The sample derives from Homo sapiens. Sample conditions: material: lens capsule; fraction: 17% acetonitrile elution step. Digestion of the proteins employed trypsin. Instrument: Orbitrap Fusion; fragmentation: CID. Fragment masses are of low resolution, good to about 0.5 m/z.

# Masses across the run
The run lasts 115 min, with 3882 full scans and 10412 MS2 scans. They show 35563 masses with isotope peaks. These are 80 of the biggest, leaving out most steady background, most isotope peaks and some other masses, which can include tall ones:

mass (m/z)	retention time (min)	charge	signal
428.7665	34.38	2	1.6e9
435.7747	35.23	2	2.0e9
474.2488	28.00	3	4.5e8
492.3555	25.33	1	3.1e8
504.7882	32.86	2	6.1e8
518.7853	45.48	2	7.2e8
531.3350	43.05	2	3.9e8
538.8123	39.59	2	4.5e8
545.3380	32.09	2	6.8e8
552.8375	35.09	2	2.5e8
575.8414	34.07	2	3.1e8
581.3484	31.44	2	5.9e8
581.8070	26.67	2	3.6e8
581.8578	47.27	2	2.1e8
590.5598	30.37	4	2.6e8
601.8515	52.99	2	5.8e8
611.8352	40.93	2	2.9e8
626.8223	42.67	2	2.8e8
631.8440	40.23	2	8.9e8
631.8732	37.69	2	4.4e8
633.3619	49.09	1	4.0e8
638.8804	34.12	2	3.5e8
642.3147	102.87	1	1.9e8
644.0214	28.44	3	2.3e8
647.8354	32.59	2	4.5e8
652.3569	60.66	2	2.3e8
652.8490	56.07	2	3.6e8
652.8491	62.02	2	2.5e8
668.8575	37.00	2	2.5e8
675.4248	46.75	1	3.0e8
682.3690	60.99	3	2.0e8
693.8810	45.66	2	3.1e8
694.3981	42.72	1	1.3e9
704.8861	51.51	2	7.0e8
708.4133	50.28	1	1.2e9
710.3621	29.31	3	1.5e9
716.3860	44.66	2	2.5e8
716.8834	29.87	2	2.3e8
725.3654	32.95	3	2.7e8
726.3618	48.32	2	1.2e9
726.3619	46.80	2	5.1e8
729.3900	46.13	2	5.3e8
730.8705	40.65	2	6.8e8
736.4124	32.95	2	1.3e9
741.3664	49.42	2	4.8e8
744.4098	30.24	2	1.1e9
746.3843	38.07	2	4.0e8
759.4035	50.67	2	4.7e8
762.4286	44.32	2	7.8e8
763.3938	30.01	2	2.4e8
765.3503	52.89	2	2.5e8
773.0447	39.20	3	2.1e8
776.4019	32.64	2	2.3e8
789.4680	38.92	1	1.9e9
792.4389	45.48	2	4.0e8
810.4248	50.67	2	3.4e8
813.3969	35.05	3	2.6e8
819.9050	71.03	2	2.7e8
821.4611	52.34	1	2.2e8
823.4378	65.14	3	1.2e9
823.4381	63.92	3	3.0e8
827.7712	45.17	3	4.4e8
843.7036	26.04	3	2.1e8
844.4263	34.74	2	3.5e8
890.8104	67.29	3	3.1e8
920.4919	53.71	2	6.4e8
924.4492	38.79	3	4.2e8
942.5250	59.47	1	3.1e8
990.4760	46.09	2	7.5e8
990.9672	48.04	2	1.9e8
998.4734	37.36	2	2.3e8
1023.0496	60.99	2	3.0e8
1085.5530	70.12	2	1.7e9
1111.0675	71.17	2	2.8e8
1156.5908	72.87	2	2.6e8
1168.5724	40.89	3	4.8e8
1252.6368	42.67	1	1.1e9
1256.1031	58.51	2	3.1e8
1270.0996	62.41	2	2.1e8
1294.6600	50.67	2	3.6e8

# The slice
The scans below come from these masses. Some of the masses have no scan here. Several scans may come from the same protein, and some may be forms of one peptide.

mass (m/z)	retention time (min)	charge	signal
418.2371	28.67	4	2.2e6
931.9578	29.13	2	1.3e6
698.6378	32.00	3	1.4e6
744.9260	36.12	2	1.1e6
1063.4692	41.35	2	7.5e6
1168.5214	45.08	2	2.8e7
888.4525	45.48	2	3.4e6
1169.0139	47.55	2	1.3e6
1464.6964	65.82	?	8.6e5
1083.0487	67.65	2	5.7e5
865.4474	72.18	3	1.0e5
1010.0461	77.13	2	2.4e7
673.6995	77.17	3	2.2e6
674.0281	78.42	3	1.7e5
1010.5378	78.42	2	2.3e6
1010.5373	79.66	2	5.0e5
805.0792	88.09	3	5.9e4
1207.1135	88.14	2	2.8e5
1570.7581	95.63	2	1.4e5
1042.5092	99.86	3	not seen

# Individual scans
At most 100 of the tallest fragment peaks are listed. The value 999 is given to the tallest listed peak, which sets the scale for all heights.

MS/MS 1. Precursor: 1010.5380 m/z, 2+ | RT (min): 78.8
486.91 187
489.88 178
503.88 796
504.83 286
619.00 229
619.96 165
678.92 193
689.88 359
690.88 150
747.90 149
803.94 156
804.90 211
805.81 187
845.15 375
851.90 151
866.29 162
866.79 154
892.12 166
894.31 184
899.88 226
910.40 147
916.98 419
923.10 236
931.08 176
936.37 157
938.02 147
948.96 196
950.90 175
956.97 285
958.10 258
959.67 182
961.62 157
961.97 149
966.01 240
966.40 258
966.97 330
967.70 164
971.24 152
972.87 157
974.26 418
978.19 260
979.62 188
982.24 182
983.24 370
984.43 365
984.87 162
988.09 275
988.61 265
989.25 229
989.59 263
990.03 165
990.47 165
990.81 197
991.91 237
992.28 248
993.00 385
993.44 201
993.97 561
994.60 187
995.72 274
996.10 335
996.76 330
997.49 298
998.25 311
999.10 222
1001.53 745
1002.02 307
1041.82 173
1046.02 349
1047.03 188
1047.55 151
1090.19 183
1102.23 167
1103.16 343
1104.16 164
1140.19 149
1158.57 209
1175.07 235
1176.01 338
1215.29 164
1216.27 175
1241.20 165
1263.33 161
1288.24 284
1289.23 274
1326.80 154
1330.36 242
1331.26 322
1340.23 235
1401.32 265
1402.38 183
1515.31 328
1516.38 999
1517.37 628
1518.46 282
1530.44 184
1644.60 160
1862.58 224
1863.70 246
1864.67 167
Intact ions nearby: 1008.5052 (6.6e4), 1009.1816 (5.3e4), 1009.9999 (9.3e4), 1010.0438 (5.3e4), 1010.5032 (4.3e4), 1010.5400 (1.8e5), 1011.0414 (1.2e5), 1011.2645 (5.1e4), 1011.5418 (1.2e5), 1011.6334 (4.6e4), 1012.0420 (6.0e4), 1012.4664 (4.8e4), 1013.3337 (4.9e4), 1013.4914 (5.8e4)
Best hit: [TMT6plex]-MEAENLEQ[Deamidated]LIDQK[TMT6plex] [probable, 95%]
Source protein: Laminin subunit gamma-1 (LAMC1, P11047)
Annotated peaks:
ion	m/z
b11	1516.38
y2	503.88
precursor-H2O²⁺	1001.53
b11 iso1	1517.37
b6	916.98
y6	974.26
y5	845.15
b4	689.88
b7	1046.02
y7	1103.16
precursor-NH3²⁺	1002.02
y2 iso1	504.83
b9	1288.24
b9 iso1	1289.23
b10	1401.32
y9	1330.36
b8	1175.07
y3	619.00
b7 iso1	1047.03
y2-NH3	486.91
y11	1530.44
b10 iso1	1402.38
b2	489.88
y8	1216.27
y7 iso1	1104.16
b12	1644.60
b5	803.94
b4 iso1	690.88

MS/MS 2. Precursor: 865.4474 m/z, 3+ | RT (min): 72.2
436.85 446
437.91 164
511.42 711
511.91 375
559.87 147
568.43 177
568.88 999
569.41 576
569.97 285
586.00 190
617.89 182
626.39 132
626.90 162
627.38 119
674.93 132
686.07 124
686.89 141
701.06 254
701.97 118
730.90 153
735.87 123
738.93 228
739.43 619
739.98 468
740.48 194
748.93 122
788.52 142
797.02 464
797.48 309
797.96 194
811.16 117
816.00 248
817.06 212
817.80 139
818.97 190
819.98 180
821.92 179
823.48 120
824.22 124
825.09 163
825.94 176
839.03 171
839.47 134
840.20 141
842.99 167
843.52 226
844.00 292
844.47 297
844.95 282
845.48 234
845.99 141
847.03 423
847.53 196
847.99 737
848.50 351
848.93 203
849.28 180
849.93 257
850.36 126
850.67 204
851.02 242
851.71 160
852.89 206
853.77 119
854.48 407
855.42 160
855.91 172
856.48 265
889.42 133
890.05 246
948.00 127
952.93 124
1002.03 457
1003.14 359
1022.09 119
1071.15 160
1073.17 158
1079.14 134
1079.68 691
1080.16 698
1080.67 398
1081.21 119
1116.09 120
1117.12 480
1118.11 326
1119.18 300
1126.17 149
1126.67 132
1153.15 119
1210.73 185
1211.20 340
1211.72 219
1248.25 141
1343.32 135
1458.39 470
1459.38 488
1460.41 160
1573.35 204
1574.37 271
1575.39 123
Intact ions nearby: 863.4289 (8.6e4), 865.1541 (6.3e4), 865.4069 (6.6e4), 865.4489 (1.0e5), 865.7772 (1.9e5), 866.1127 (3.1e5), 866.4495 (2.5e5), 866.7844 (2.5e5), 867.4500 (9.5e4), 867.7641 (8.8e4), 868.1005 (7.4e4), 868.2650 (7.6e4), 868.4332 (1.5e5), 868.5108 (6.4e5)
Best hit: [TMT6plex]-DTLQEAN[Deamidated]DILN[Deamidated]NLK[TMT6plex]DFDR [favoured, 70%] / [TMT6plex]-DTLQEAN[Deamidated]DILNN[Deamidated]LK[TMT6plex]DFDR [outside chance, 20%]
Source protein: Laminin subunit gamma-1 (LAMC1, P11047)
Annotated peaks, assuming the first:
ion	m/z
b15²⁺	1079.68
y10²⁺	739.43
b11 iso1	1459.38
b8	1117.12
b11	1458.39
y11²⁺	797.02
b7	1002.03
y3	436.85
y12²⁺	854.48
b7 iso1	1003.14
b8 iso1	1118.11
b5	816.00
y13²⁺	890.05
y3 iso1	437.91
b4	686.89
b10	1343.32
y6 or b14²⁺	1022.09
b16²⁺	1153.15

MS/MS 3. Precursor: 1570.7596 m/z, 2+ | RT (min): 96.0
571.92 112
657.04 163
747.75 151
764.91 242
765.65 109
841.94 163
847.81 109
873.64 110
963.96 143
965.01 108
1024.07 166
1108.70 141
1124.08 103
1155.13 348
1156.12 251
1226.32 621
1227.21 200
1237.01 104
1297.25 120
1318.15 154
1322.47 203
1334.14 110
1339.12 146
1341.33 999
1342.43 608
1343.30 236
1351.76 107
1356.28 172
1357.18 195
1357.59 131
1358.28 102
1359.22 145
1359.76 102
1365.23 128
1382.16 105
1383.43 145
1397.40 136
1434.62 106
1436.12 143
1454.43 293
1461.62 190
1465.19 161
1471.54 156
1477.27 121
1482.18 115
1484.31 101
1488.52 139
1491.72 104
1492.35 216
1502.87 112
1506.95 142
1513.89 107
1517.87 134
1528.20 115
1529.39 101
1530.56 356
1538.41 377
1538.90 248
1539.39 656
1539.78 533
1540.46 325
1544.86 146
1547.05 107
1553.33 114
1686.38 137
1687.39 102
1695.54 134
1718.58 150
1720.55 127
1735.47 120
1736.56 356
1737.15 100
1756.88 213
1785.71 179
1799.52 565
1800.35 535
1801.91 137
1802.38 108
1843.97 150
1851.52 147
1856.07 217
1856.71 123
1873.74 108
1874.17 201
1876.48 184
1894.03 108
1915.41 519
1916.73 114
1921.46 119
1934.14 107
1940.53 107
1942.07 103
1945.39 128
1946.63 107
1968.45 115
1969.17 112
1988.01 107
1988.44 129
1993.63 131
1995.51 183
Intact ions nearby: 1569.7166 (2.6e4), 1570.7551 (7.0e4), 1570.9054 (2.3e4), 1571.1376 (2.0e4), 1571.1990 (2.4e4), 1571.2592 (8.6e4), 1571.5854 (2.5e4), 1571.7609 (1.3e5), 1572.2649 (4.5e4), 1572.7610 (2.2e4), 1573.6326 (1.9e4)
Best hit: no peptide assigned

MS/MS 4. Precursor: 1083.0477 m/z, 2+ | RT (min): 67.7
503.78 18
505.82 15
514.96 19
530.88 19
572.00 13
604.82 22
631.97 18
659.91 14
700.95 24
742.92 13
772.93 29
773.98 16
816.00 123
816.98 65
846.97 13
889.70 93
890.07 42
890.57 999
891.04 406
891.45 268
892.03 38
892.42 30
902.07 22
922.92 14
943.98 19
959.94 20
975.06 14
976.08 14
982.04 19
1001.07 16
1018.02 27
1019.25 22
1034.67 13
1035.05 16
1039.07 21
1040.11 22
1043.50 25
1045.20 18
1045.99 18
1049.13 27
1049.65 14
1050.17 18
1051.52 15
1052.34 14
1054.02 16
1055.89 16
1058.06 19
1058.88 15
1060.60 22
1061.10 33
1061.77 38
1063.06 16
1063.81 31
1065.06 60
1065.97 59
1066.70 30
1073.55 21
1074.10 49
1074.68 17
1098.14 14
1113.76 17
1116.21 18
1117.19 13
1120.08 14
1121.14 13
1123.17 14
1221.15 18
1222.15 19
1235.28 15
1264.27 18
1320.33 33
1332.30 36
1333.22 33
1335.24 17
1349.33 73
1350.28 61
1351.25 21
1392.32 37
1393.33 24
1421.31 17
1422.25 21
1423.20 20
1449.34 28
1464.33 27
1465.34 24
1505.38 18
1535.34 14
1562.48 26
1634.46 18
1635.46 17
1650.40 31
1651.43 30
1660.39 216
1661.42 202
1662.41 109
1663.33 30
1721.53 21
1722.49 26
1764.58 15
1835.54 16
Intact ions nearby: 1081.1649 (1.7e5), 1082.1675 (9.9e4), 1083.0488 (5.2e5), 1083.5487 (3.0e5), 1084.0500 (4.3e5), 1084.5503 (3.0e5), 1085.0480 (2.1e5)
Best hit: [TMT6plex]-TLAGEN[Deamidated]QTAFEIEELNR [uncertain, 55%]
Source protein: Laminin subunit gamma-1 (LAMC1, P11047), if the peptide is right
Annotated peaks:
ion	m/z
b6	816.00
y11	1349.33
b6 iso1	816.98
y11 iso1	1350.28
b11	1392.32
y11-NH3	1332.30
y11-NH3 iso1	1333.22
y14	1650.40
y14 iso1	1651.43
y6	772.93
y8	1049.13
y12	1464.33
y15 iso1	1722.49
b11 iso1	1393.33
b5	700.95
y12 iso1	1465.34
y7	902.07
y15	1721.53
y6 iso1	773.98

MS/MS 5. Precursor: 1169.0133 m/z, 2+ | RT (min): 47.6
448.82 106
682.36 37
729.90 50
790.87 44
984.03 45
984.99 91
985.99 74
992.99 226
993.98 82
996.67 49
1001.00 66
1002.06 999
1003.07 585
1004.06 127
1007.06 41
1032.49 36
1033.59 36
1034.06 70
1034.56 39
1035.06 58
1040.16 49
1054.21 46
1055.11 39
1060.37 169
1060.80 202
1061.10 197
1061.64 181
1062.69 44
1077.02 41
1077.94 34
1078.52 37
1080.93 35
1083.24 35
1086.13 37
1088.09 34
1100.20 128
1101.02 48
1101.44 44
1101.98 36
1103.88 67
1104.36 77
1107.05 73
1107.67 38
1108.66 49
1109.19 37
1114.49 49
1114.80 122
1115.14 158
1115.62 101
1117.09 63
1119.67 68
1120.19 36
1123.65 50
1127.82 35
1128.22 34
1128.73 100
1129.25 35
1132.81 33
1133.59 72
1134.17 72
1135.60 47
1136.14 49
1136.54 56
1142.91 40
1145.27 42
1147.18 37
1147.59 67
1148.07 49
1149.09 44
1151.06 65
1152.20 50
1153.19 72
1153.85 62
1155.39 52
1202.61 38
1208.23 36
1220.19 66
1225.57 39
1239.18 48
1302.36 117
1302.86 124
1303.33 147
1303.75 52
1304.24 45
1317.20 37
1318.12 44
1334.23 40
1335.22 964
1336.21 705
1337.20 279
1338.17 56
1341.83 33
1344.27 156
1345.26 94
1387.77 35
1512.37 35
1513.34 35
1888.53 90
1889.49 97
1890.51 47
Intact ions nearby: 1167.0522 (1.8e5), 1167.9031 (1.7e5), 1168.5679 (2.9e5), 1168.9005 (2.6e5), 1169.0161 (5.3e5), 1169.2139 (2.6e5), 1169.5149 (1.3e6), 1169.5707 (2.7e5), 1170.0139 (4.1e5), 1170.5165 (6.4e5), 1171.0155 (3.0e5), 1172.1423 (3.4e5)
Best hit: no reliable match

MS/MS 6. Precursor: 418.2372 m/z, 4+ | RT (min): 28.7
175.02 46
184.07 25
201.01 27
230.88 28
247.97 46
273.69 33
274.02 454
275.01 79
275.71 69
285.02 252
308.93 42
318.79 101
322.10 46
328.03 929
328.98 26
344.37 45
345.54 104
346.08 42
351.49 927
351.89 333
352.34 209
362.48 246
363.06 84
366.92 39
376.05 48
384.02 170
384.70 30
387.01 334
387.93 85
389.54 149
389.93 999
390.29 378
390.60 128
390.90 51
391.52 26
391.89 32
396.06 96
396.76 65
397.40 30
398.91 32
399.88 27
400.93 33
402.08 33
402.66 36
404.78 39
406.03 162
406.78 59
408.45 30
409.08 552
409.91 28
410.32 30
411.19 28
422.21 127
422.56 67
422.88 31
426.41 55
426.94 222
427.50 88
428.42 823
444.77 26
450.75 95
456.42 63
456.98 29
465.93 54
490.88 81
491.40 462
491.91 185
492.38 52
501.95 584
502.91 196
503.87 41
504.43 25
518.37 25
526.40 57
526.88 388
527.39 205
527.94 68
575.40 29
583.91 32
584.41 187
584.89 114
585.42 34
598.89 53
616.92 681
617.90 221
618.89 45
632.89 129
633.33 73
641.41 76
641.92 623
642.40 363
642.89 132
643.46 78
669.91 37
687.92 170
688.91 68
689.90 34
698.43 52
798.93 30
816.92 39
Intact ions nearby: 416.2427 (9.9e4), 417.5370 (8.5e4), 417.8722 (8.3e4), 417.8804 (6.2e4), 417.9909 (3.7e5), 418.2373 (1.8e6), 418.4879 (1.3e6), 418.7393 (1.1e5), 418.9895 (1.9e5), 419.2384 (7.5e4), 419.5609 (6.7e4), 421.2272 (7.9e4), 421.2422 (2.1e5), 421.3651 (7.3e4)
Best hit: [TMT6plex]-HK[TMT6plex]Q[Deamidated]EADDIVR [favoured, 70%] / [TMT6plex]-HK[TMT6plex]QEADDIVR via the M+1 peak [outside chance, 15%]
Source protein: Laminin subunit gamma-1 (LAMC1, P11047)
Annotated peaks, assuming the first:
ion	m/z
b7³⁺	428.42
y5	616.92
b7²⁺	641.92
y4	501.95
y7²⁺	409.08
b4²⁺	491.40
y2	274.02
b5²⁺	526.88
b6³⁺	390.29
y3	387.01
b5³⁺	351.89
b2²⁺	362.48
b3²⁺	426.94
y5 iso1	617.90
y4 iso1	502.91
y6	687.92
b6²⁺	584.89
y3 iso1	387.93
y6 iso1	688.91
b1	366.92

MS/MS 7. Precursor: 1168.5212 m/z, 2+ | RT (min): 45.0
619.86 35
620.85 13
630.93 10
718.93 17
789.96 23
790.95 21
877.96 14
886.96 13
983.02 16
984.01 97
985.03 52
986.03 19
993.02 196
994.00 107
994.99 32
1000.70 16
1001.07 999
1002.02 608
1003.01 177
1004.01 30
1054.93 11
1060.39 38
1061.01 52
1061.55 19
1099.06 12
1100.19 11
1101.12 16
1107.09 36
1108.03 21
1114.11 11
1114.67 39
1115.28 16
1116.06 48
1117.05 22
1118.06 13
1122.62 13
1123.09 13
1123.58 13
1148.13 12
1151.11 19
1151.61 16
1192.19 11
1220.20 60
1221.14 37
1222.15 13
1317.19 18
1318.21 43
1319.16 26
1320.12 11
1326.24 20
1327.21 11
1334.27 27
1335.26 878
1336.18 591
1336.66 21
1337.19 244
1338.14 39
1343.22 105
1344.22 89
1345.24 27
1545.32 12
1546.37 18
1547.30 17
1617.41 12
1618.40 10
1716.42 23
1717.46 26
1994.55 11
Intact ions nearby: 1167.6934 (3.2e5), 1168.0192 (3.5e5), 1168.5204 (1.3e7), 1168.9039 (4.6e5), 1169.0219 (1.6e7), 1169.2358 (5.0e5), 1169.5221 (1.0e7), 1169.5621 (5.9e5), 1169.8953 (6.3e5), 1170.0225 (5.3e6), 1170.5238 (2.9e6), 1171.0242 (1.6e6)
Best hit: [TMT6plex]-LC[Carbamidomethyl]QC[Carbamidomethyl]SDNIDPNAVGNC[Carbamidomethyl]NR [secure, 99%]
Source protein: Laminin subunit gamma-1 (LAMC1, P11047)
Annotated peaks:
ion	m/z
y9	1001.07
b9	1335.26
y9 iso1	1002.02
b9 iso1	1336.18
b6	993.02
b6 iso1	994.00
y12	1343.22
y9-NH3	984.01
y12 iso1	1344.22
b8	1220.20
y9-NH3 iso1	985.03
y10	1116.06
b9-NH3	1318.21
b8 iso1	1221.14
b7	1107.09
y5	619.86
b13 iso1	1717.46
b9-NH3 iso1	1319.16
y7	789.96
b13	1716.42
y10 iso1	1117.05
b7 iso1	1108.03
b11	1546.37
b11 iso1	1547.30
y5 iso1	620.85
b12	1617.41
b12 iso1	1618.40

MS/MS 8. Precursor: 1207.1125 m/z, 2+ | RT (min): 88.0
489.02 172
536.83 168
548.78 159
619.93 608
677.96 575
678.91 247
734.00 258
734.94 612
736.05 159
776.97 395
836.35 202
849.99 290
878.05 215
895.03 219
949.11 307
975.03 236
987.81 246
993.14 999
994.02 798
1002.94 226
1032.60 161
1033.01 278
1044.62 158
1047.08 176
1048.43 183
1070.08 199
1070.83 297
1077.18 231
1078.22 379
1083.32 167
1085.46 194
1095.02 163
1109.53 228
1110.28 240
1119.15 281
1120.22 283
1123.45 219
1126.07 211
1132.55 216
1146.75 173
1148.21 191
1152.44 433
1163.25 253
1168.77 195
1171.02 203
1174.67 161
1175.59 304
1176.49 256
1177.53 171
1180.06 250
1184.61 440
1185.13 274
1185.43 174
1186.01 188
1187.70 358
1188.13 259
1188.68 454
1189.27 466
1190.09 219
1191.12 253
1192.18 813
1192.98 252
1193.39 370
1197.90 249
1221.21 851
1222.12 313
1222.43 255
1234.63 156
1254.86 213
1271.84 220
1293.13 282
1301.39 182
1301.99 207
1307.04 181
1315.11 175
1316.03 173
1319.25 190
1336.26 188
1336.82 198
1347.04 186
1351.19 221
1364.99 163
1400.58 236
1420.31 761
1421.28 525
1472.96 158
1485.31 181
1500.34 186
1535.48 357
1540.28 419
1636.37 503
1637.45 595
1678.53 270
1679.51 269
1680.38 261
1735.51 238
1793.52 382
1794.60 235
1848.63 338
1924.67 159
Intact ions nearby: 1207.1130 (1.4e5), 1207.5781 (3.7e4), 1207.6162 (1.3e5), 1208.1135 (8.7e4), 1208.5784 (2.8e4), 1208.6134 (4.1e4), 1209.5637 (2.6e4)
Best hit: [TMT6plex]-TFAEVTDLDNEVN[Deamidated]N[Deamidated]MLK[TMT6plex] [probable, 90%] / [TMT6plex]-TFAEVTDLDN[Deamidated]EVNN[Deamidated]MLK[TMT6plex] [outside chance, 5%]
Source protein: Laminin subunit gamma-1 (LAMC1, P11047)
Annotated peaks, assuming the first:
ion	m/z
b7	993.14
b9	1221.21
y8	1192.18
b7 iso1	994.02
y10	1420.31
y4	734.94
y3	619.93
y12 iso1	1637.45
b4	677.96
y10 iso1	1421.28
y12	1636.37
b5	776.97
b14	1793.52
y7	1078.22
y11	1535.48
b9 iso1	1222.12
y6	949.11
y5	849.99
b13	1678.53
b13 iso1	1679.51
precursor-H2O²⁺	1197.90
b4 iso1	678.91
y13	1735.51
b7-H2O	975.03
b14 iso1	1794.60
b6	878.05
y2	489.02
y4 iso1	736.05

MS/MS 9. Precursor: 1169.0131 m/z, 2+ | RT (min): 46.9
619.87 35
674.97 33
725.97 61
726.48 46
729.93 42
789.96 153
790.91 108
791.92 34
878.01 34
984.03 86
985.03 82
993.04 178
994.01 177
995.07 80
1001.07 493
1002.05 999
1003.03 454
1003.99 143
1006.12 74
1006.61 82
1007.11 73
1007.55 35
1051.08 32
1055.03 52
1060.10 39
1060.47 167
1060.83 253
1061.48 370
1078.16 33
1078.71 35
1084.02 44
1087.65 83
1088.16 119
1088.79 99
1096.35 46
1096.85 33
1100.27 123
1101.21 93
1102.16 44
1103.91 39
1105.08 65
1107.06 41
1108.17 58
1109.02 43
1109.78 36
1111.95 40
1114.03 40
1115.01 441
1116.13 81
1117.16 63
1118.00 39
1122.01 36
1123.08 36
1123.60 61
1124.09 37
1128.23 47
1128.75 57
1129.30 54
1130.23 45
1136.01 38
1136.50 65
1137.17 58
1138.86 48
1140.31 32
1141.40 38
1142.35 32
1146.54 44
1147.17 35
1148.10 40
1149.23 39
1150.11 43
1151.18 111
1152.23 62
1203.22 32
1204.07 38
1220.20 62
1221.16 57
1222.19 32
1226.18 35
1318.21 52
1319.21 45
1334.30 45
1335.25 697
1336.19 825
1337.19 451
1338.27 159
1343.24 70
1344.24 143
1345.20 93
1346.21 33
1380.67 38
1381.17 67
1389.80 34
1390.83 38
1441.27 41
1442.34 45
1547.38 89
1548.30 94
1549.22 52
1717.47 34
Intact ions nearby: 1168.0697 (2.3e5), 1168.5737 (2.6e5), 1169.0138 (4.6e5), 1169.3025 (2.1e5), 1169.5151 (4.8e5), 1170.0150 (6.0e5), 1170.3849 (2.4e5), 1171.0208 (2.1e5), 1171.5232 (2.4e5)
Best hit: unknown

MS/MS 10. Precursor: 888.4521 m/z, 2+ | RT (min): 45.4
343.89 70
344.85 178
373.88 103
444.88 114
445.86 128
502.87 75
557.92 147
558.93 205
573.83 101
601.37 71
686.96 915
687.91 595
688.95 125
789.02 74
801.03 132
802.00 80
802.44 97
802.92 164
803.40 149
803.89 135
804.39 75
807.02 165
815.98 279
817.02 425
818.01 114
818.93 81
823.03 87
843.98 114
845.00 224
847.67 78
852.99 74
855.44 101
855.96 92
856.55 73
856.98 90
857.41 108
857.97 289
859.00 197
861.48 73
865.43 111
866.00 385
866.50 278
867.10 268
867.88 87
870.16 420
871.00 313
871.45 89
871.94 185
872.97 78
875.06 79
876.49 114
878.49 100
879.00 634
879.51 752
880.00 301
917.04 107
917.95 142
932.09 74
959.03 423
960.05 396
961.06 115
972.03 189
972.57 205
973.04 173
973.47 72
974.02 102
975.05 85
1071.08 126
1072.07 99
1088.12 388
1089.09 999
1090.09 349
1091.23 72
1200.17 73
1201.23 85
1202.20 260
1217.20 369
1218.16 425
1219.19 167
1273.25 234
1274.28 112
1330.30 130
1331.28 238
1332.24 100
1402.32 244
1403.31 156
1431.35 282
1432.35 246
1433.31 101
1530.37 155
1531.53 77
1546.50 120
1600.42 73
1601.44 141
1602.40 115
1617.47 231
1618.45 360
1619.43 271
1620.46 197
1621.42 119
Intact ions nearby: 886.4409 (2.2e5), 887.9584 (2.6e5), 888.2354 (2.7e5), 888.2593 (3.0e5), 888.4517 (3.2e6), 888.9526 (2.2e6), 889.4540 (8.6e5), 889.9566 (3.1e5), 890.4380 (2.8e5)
Best hit: [TMT6plex]-N[Deamidated]TIEETGNLAEQAR [uncertain, 60%] / [TMT6plex]-NTIEETGN[Deamidated]LAEQAR [outside chance, 15%]
Source protein: Laminin subunit gamma-1 (LAMC1, P11047), if the peptide is right
Annotated peaks, assuming the first:
ion	m/z
b8	1089.09
y6	686.96
precursor-H2O²⁺	879.51
b5	817.02
y9	959.03
y10	1088.12
y11	1217.20
b8 iso1	1090.09
y8	857.97
y13	1431.35
b9	1202.20
y13 iso1	1432.35
b11	1402.32
b10	1273.25
b3	558.93
y8 iso1	859.00
b1	344.85
b11 iso1	1403.31
b12	1530.37
b13	1601.44
y7	801.03
y12	1330.30
b2	445.86
b8-H2O or y10-NH3	1071.08
b13 iso1	1602.40
b5 iso1	818.01
b10 iso1	1274.28
y3	373.88
y5	573.83
y7 iso1	802.00
b12 iso1	1531.53
y4	502.87
a5	789.02
y11-NH3	1200.17

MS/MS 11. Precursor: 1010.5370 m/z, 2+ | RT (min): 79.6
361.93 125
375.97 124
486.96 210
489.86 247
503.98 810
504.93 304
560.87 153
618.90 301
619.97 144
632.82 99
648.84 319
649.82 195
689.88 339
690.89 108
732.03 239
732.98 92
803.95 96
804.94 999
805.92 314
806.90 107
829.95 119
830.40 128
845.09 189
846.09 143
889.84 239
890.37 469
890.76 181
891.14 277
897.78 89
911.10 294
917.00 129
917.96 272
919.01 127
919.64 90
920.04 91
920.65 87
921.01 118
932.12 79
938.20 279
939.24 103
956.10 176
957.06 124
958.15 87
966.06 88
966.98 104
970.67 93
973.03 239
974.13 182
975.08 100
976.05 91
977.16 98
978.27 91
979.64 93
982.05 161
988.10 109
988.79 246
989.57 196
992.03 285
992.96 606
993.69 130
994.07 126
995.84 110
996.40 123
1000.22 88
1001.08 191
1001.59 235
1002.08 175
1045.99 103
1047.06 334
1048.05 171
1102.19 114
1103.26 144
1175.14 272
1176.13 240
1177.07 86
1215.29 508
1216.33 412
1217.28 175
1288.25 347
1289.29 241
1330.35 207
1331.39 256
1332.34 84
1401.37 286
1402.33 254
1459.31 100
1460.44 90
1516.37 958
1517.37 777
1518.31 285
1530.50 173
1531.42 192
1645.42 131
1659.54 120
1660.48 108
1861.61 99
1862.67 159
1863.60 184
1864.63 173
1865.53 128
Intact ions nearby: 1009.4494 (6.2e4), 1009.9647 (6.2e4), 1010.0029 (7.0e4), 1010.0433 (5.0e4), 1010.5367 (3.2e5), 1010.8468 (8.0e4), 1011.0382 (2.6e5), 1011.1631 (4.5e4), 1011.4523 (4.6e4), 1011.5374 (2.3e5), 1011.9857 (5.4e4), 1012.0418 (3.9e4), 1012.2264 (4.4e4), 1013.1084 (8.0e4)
Same precursor as scan 1. A modification may sit on another residue here, which would move the fragments between the two sites. Shared peaks include scan 1's b9, b10, b11, y2, y3, y5, y9 and y11.
Best hit: [TMT6plex]-MEAEN[Deamidated]LEQLIDQK[TMT6plex] [favoured, 80%] / [TMT6plex]-MEAENLEQ[Deamidated]LIDQK[TMT6plex] [outside chance, 20%]
Source protein: Laminin subunit gamma-1 (LAMC1, P11047)
Annotated peaks, assuming the first:
ion	m/z
b5	804.94
b11	1516.37
y2	503.98
b11 iso1	1517.37
y8	1215.29
y8 iso1	1216.33
b9	1288.25
b4	689.88
b7	1047.06
b5 iso1	805.92
y2 iso1	504.93
y3	618.90
b10	1401.37
b6	917.96
b8	1175.14
b10 iso1	1402.33
b2	489.86
b9 iso1	1289.29
b8 iso1	1176.13
y4	732.03
y2-NH3 or y6²⁺	486.96
y9	1330.35
y11 iso1	1531.42
precursor-H2O²⁺	1001.08
y5	845.09
y11	1530.50
b7 iso1	1048.05
b3	560.87
y3 iso1	619.97
b6 iso1	919.01
y1	375.97
y12	1659.54
y7	1102.19
b4 iso1	690.89
y12 iso1	1660.48
y10	1459.31
y4 iso1	732.98
y10 iso1	1460.44

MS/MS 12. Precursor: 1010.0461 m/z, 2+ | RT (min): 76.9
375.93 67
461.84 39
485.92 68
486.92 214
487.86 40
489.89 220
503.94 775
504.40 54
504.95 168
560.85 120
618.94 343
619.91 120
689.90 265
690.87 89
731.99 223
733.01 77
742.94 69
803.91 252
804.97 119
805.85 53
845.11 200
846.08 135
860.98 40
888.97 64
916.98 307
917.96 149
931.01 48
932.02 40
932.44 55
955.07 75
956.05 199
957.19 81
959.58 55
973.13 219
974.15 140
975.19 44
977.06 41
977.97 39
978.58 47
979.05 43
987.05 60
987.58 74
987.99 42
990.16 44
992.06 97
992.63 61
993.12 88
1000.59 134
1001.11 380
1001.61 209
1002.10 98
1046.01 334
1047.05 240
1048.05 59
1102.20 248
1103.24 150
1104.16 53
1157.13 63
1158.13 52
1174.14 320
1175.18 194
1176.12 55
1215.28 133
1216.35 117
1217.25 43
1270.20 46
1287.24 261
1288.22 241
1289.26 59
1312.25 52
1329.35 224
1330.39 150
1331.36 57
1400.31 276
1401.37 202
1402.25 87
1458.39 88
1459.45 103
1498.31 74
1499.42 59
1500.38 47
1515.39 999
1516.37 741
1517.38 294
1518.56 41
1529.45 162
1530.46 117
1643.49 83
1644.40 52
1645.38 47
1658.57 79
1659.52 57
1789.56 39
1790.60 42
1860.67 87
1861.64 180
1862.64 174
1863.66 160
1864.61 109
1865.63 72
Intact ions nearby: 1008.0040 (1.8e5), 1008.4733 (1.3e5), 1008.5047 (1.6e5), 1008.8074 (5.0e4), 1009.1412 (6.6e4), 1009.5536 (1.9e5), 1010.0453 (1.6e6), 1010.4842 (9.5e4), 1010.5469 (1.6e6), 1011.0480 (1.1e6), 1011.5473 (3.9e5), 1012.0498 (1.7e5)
Against scan 1, the neutral mass is about 0.98 Da lighter. Recurring here: scan 1's b2, b4, b5, b6, b7, y2, y3 and y5.
Best hit: [TMT6plex]-MEAENLEQLIDQK[TMT6plex] [secure, 99%]
Source protein: Laminin subunit gamma-1 (LAMC1, P11047)
Annotated peaks:
ion	m/z
b11	1515.39
y2	503.94
b11 iso1	1516.37
precursor-H2O²⁺	1001.11
y3	618.94
b7	1046.01
b8	1174.14
b6	916.98
b10	1400.31
b4	689.90
b9	1287.24
b5	803.91
y7	1102.20
b9 iso1	1288.22
b7 iso1	1047.05
y9	1329.35
y4	731.99
b2	489.89
y6	973.13
y2-NH3 or y6²⁺	486.92
precursor-NH3²⁺	1001.61
b10 iso1	1401.37
y5	845.11
b8 iso1	1175.18
y11	1529.45
y7 iso1	1103.24
y9 iso1	1330.39
b6 iso1	917.96
y6 iso1	974.15
y5 iso1	846.08
y8	1215.28
b3	560.85
y3 iso1	619.91
b5 iso1	804.97
y11 iso1	1530.46
y8 iso1	1216.35
b4 iso1	690.87
y10	1458.39
b12	1643.49
y12	1658.57
y4 iso1	733.01
b11-NH3	1498.31
y2-H2O	485.92
y1	375.93
a6	888.97
b8-NH3	1157.13
b11-NH3 iso1	1499.42
y12 iso1	1659.52
y9-NH3	1312.25
b12 iso1	1644.40
b8-NH3 iso1	1158.13
b9-NH3	1270.20
a2	461.84

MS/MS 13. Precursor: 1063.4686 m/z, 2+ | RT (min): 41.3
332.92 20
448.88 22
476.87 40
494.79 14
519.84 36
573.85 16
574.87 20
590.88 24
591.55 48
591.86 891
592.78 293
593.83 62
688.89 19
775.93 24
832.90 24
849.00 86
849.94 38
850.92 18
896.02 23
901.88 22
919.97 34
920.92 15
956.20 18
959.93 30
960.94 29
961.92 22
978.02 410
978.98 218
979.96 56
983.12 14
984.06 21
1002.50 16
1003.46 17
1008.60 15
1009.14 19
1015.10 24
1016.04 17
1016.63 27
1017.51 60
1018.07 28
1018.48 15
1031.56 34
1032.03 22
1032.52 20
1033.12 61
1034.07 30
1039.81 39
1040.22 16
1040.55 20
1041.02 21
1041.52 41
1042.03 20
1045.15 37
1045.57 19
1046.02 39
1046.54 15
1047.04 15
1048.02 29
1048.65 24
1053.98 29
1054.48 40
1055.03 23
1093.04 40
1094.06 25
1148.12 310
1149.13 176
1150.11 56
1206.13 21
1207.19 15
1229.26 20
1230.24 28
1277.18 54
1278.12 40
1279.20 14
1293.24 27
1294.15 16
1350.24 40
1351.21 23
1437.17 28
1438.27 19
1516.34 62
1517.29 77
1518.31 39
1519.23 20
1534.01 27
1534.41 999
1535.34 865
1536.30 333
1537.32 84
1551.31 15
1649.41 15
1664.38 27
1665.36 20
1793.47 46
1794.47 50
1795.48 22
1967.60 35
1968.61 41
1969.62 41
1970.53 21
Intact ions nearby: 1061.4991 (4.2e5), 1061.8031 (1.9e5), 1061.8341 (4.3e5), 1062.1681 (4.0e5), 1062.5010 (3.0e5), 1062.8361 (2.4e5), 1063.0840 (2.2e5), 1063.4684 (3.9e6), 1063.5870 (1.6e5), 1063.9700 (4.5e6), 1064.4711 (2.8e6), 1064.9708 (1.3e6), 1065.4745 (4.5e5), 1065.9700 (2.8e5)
Best hit: [TMT6plex]-SC[Carbamidomethyl]DPSGSIDEC[Carbamidomethyl]NIETGR [secure, 99%]
Source protein: Laminin subunit gamma-1 (LAMC1, P11047)
Annotated peaks:
ion	m/z
y14	1534.41
b3	591.86
y14 iso1	1535.34
y8	978.02
b9	1148.12
b3 iso1	592.78
y8 iso1	978.98
b9 iso1	1149.13
y7	849.00
y14-NH3	1517.29
y14-H2O	1516.34
b8	1033.12
b10	1277.18
b14 iso1	1794.47
b14	1793.47
y9	1093.04
b10 iso1	1278.12
b2	476.87
y12	1350.24
y14-NH3 iso1	1518.31
y7 iso1	849.94
b7	919.97
b8 iso1	1034.07
b13	1664.38
y11	1293.24
y9 iso1	1094.06
b8-H2O	1015.10
b5	775.93
b6	832.90
y12 iso1	1351.21
a2	448.88
y10	1206.13
b13 iso1	1665.36
y3	332.92
b8-H2O iso1	1016.04
y11 iso1	1294.15
b12	1551.31
b7 iso1	920.92
y10 iso1	1207.19

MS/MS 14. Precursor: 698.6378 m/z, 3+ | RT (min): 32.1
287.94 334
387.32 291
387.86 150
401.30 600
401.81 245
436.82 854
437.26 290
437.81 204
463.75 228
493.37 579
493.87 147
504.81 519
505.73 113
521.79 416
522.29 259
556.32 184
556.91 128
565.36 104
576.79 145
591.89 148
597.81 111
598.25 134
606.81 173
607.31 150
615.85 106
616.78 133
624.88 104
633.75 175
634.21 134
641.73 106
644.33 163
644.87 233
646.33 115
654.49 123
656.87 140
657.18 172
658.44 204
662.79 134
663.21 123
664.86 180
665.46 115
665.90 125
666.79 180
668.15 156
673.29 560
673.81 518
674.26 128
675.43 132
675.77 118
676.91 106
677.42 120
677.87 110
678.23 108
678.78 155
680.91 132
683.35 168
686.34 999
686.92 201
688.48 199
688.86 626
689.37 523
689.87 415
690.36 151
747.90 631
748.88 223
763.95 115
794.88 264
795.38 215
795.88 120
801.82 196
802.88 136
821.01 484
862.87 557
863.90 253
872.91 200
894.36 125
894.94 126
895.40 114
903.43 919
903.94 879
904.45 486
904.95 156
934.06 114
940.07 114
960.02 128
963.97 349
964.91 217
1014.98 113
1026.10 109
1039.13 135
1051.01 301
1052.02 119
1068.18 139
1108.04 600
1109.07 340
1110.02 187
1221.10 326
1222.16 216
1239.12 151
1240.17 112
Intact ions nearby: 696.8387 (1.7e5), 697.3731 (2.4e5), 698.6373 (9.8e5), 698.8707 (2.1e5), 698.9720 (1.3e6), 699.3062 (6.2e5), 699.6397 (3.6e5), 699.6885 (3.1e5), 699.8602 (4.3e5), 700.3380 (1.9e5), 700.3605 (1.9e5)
Best hit: [TMT6plex]-C[Carbamidomethyl]DC[Carbamidomethyl]HALGSTN[Deamidated]GQC[Carbamidomethyl]DIR [probable, 95%]
Source protein: Laminin subunit gamma-1 (LAMC1, P11047)
Annotated peaks:
ion	m/z
b14²⁺	903.43
b5²⁺	436.82
y6	747.90
y10	1108.04
b4²⁺	401.30
b6²⁺	493.37
b10²⁺	673.29
b2	504.81
b7²⁺	521.79
y8	963.97
y10 iso1	1109.07
y2	287.94
y11	1221.10
y9	1051.01
y14²⁺	794.88
y6 iso1	748.88
y8 iso1	964.91
y11 iso1	1222.16
b5	872.91
b4	801.82
b3	664.86
b15²⁺	960.02
y9 iso1	1052.02
y12²⁺	646.33
b2 iso1	505.73
b9²⁺	615.85
b8²⁺	565.36

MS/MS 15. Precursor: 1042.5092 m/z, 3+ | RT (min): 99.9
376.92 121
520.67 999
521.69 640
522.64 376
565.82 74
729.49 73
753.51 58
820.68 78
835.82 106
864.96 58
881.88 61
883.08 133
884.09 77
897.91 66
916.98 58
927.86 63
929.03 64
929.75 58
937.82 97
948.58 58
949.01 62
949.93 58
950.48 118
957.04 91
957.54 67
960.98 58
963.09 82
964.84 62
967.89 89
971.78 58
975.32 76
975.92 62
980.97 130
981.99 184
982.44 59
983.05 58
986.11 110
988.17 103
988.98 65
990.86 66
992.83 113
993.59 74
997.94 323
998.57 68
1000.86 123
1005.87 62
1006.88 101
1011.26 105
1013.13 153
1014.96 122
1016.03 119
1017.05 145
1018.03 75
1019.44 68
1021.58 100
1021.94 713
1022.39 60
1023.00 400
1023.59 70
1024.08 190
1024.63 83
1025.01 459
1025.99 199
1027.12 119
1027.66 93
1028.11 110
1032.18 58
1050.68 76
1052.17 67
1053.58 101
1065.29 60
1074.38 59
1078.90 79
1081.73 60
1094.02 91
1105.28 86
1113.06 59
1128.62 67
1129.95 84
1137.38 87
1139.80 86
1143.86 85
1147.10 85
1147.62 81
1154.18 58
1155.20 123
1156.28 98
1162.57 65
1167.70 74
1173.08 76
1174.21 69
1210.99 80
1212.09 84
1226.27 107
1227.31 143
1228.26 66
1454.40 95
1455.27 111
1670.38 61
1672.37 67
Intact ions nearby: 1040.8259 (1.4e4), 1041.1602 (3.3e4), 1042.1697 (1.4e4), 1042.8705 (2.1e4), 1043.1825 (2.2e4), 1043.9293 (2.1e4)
Best hit: no confident match

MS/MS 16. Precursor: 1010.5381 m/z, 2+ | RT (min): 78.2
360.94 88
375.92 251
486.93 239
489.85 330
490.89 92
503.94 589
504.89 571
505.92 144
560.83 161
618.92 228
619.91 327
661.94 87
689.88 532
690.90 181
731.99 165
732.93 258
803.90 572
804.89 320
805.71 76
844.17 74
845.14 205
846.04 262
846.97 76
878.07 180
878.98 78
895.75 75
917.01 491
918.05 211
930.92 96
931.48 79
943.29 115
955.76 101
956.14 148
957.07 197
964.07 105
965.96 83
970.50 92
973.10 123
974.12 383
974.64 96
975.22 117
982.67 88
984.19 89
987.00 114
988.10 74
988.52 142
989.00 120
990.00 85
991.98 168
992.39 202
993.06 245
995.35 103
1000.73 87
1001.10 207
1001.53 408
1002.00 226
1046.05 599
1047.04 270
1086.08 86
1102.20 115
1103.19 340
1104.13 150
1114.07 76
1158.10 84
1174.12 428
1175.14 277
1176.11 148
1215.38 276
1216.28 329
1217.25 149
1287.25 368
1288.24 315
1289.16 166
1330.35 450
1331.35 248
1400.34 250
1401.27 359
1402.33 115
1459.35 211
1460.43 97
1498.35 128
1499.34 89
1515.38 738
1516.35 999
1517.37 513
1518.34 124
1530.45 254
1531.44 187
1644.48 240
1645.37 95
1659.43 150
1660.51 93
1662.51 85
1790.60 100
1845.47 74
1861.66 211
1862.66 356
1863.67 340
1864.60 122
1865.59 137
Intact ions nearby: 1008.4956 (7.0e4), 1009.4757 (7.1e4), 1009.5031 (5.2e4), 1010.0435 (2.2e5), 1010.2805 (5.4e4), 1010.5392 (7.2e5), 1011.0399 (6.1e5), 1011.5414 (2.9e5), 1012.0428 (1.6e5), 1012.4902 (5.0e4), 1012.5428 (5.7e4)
Best hit: [TMT6plex]-MEAENLEQ[Deamidated]LIDQK[TMT6plex] [uncertain, 45%] / [TMT6plex]-MEAENLEQLIDQ[Deamidated]K[TMT6plex] [uncertain, 45%]
Source protein: Laminin subunit gamma-1 (LAMC1, P11047)
Annotated peaks, assuming the first:
ion	m/z
b11	1516.35
b7	1046.05
y2	503.94
b5	803.90
b4	689.88
b11 iso1	1517.37
b6	917.01
y9	1330.35
precursor-H2O²⁺	1001.53
y6	974.12
b10	1401.27
y7	1103.19
b2	489.85
y8	1216.28
b5 iso1	804.89
b7 iso1	1047.04
y11	1530.45
y1	375.92
y9 iso1	1331.35
b12	1644.48
y2-NH3	486.93
y3	618.92
y10	1459.35
b6 iso1	918.05
y5	845.14
y11 iso1	1531.44
b4 iso1	690.90
y4	731.99
b3	560.83
y12	1659.43
y7 iso1	1104.13
y8 iso1	1217.25
y6-H2O	956.14
b11-H2O	1498.35
b10 iso1	1402.33
y10 iso1	1460.43
b12 iso1	1645.37
y12 iso1	1660.51
b2 iso1	490.89
b1	360.94
a4	661.94
b8-NH3	1158.10

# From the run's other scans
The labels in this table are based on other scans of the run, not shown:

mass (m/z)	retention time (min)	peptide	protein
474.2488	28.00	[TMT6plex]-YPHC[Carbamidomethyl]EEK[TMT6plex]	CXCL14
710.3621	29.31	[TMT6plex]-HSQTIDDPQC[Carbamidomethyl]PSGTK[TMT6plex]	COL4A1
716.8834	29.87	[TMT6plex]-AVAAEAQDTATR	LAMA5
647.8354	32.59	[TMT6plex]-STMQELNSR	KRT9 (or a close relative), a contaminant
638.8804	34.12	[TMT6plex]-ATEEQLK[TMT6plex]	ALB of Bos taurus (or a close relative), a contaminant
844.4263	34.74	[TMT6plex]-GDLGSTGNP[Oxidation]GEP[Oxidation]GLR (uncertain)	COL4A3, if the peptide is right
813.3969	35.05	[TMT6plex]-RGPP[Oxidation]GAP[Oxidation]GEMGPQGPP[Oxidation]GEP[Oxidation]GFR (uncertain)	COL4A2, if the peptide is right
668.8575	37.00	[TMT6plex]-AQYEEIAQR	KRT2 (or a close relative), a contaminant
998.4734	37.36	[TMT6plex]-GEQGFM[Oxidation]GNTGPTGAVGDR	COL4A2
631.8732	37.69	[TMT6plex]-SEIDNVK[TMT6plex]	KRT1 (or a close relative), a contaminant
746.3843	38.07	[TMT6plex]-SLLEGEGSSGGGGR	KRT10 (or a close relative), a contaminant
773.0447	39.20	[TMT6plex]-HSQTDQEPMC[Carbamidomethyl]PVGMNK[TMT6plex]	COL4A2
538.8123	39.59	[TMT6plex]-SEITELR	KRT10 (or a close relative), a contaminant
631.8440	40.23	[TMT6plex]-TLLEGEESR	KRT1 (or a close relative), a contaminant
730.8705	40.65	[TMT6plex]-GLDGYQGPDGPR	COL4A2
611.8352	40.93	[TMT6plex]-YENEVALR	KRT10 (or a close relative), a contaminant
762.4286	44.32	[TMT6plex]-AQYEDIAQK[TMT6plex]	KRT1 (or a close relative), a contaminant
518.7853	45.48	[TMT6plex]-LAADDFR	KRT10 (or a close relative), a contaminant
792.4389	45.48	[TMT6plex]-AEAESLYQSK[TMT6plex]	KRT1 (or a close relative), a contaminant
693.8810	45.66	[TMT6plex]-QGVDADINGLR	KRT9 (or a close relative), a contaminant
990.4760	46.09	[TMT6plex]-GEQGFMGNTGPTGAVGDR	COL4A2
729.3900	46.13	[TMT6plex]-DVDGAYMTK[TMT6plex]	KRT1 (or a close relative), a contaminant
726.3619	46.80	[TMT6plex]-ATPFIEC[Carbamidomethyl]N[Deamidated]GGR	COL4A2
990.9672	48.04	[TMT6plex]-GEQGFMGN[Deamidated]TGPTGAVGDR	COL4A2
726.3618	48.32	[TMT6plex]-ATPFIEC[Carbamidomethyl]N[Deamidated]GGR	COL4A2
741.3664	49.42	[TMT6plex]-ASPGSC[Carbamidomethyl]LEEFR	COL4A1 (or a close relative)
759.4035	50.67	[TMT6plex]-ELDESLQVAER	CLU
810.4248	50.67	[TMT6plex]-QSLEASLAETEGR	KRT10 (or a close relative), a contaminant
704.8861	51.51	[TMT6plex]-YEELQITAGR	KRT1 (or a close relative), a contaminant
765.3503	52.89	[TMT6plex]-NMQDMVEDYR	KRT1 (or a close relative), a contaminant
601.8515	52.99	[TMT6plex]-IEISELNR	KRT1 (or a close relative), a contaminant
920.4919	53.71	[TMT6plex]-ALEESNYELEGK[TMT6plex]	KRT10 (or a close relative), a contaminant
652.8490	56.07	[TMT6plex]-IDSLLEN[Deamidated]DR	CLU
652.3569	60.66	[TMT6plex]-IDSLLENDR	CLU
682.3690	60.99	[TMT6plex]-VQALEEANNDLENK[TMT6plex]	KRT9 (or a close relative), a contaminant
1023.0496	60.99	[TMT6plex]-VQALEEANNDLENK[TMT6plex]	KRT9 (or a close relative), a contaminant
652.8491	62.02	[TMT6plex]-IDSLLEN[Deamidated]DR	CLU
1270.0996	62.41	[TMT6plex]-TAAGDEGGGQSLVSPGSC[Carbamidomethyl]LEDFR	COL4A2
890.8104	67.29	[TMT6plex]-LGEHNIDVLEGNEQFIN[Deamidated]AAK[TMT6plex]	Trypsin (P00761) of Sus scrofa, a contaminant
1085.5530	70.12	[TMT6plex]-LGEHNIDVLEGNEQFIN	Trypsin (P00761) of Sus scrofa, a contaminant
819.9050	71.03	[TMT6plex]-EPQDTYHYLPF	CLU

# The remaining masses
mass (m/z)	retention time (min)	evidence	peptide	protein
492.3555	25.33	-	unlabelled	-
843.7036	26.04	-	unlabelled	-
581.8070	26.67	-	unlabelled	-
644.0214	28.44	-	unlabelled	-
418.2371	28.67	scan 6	[TMT6plex]-HK[TMT6plex]Q[Deamidated]EADDIVR (uncertain)	LAMC1
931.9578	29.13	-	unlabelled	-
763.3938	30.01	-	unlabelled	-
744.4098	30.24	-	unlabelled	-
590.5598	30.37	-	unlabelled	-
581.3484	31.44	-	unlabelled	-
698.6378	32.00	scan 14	[TMT6plex]-C[Carbamidomethyl]DC[Carbamidomethyl]HALGSTN[Deamidated]GQC[Carbamidomethyl]DIR	LAMC1
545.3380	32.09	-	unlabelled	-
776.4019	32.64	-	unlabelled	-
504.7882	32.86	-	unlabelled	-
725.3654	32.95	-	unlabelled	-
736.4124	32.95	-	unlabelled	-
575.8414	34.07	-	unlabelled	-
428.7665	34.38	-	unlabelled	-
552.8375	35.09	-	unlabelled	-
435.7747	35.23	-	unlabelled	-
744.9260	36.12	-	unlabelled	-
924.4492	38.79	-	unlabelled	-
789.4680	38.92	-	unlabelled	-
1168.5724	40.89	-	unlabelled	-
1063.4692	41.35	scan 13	[TMT6plex]-SC[Carbamidomethyl]DPSGSIDEC[Carbamidomethyl]NIETGR	LAMC1
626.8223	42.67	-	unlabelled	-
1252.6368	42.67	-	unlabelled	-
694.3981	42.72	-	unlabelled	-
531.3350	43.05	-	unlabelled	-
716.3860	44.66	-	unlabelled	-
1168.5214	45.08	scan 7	[TMT6plex]-LC[Carbamidomethyl]QC[Carbamidomethyl]SDNIDPNAVGNC[Carbamidomethyl]NR	LAMC1
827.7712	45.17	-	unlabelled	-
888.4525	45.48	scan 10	[TMT6plex]-N[Deamidated]TIEETGNLAEQAR (uncertain)	LAMC1, if the peptide is right
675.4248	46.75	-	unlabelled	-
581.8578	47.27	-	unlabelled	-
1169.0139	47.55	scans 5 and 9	unlabelled	-
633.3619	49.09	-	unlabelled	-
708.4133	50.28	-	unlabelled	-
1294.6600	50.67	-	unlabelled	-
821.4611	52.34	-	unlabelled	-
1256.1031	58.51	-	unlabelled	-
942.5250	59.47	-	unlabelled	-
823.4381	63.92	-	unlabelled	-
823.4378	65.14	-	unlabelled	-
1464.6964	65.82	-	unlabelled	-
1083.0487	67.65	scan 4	[TMT6plex]-TLAGEN[Deamidated]QTAFEIEELNR (uncertain)	LAMC1, if the peptide is right
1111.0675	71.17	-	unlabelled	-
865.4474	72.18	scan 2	[TMT6plex]-DTLQEAN[Deamidated]DILN[Deamidated]NLK[TMT6plex]DFDR (site uncertain)	LAMC1
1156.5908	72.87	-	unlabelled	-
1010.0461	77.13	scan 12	[TMT6plex]-MEAENLEQLIDQK[TMT6plex]	LAMC1
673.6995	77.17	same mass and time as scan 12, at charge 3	[TMT6plex]-MEAENLEQLIDQK[TMT6plex]	LAMC1
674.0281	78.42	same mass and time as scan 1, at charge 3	[TMT6plex]-MEAENLEQ[Deamidated]LIDQK[TMT6plex]	LAMC1
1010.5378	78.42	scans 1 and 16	[TMT6plex]-MEAENLEQ[Deamidated]LIDQK[TMT6plex]	LAMC1
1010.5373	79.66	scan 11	[TMT6plex]-MEAEN[Deamidated]LEQLIDQK[TMT6plex] (site uncertain)	LAMC1
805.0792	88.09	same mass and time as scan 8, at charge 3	[TMT6plex]-TFAEVTDLDNEVN[Deamidated]N[Deamidated]MLK[TMT6plex] (site uncertain)	LAMC1
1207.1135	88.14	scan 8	[TMT6plex]-TFAEVTDLDNEVN[Deamidated]N[Deamidated]MLK[TMT6plex] (site uncertain)	LAMC1
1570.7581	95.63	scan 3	unlabelled	-
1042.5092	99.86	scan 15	unlabelled	-
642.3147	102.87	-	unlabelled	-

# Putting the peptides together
- Scans 1, 2, 6, 7, 8, 11, 12, 13, 14 and 16: 7 peptides of Laminin subunit gamma-1 (LAMC1, P11047). These scans cover residues 446-462, 827-844, 935-950, 1190-1199, 1291-1303, 1358-1375 and 1450-1466 of its 1609 residues. Scans 4 and 10 may belong here too.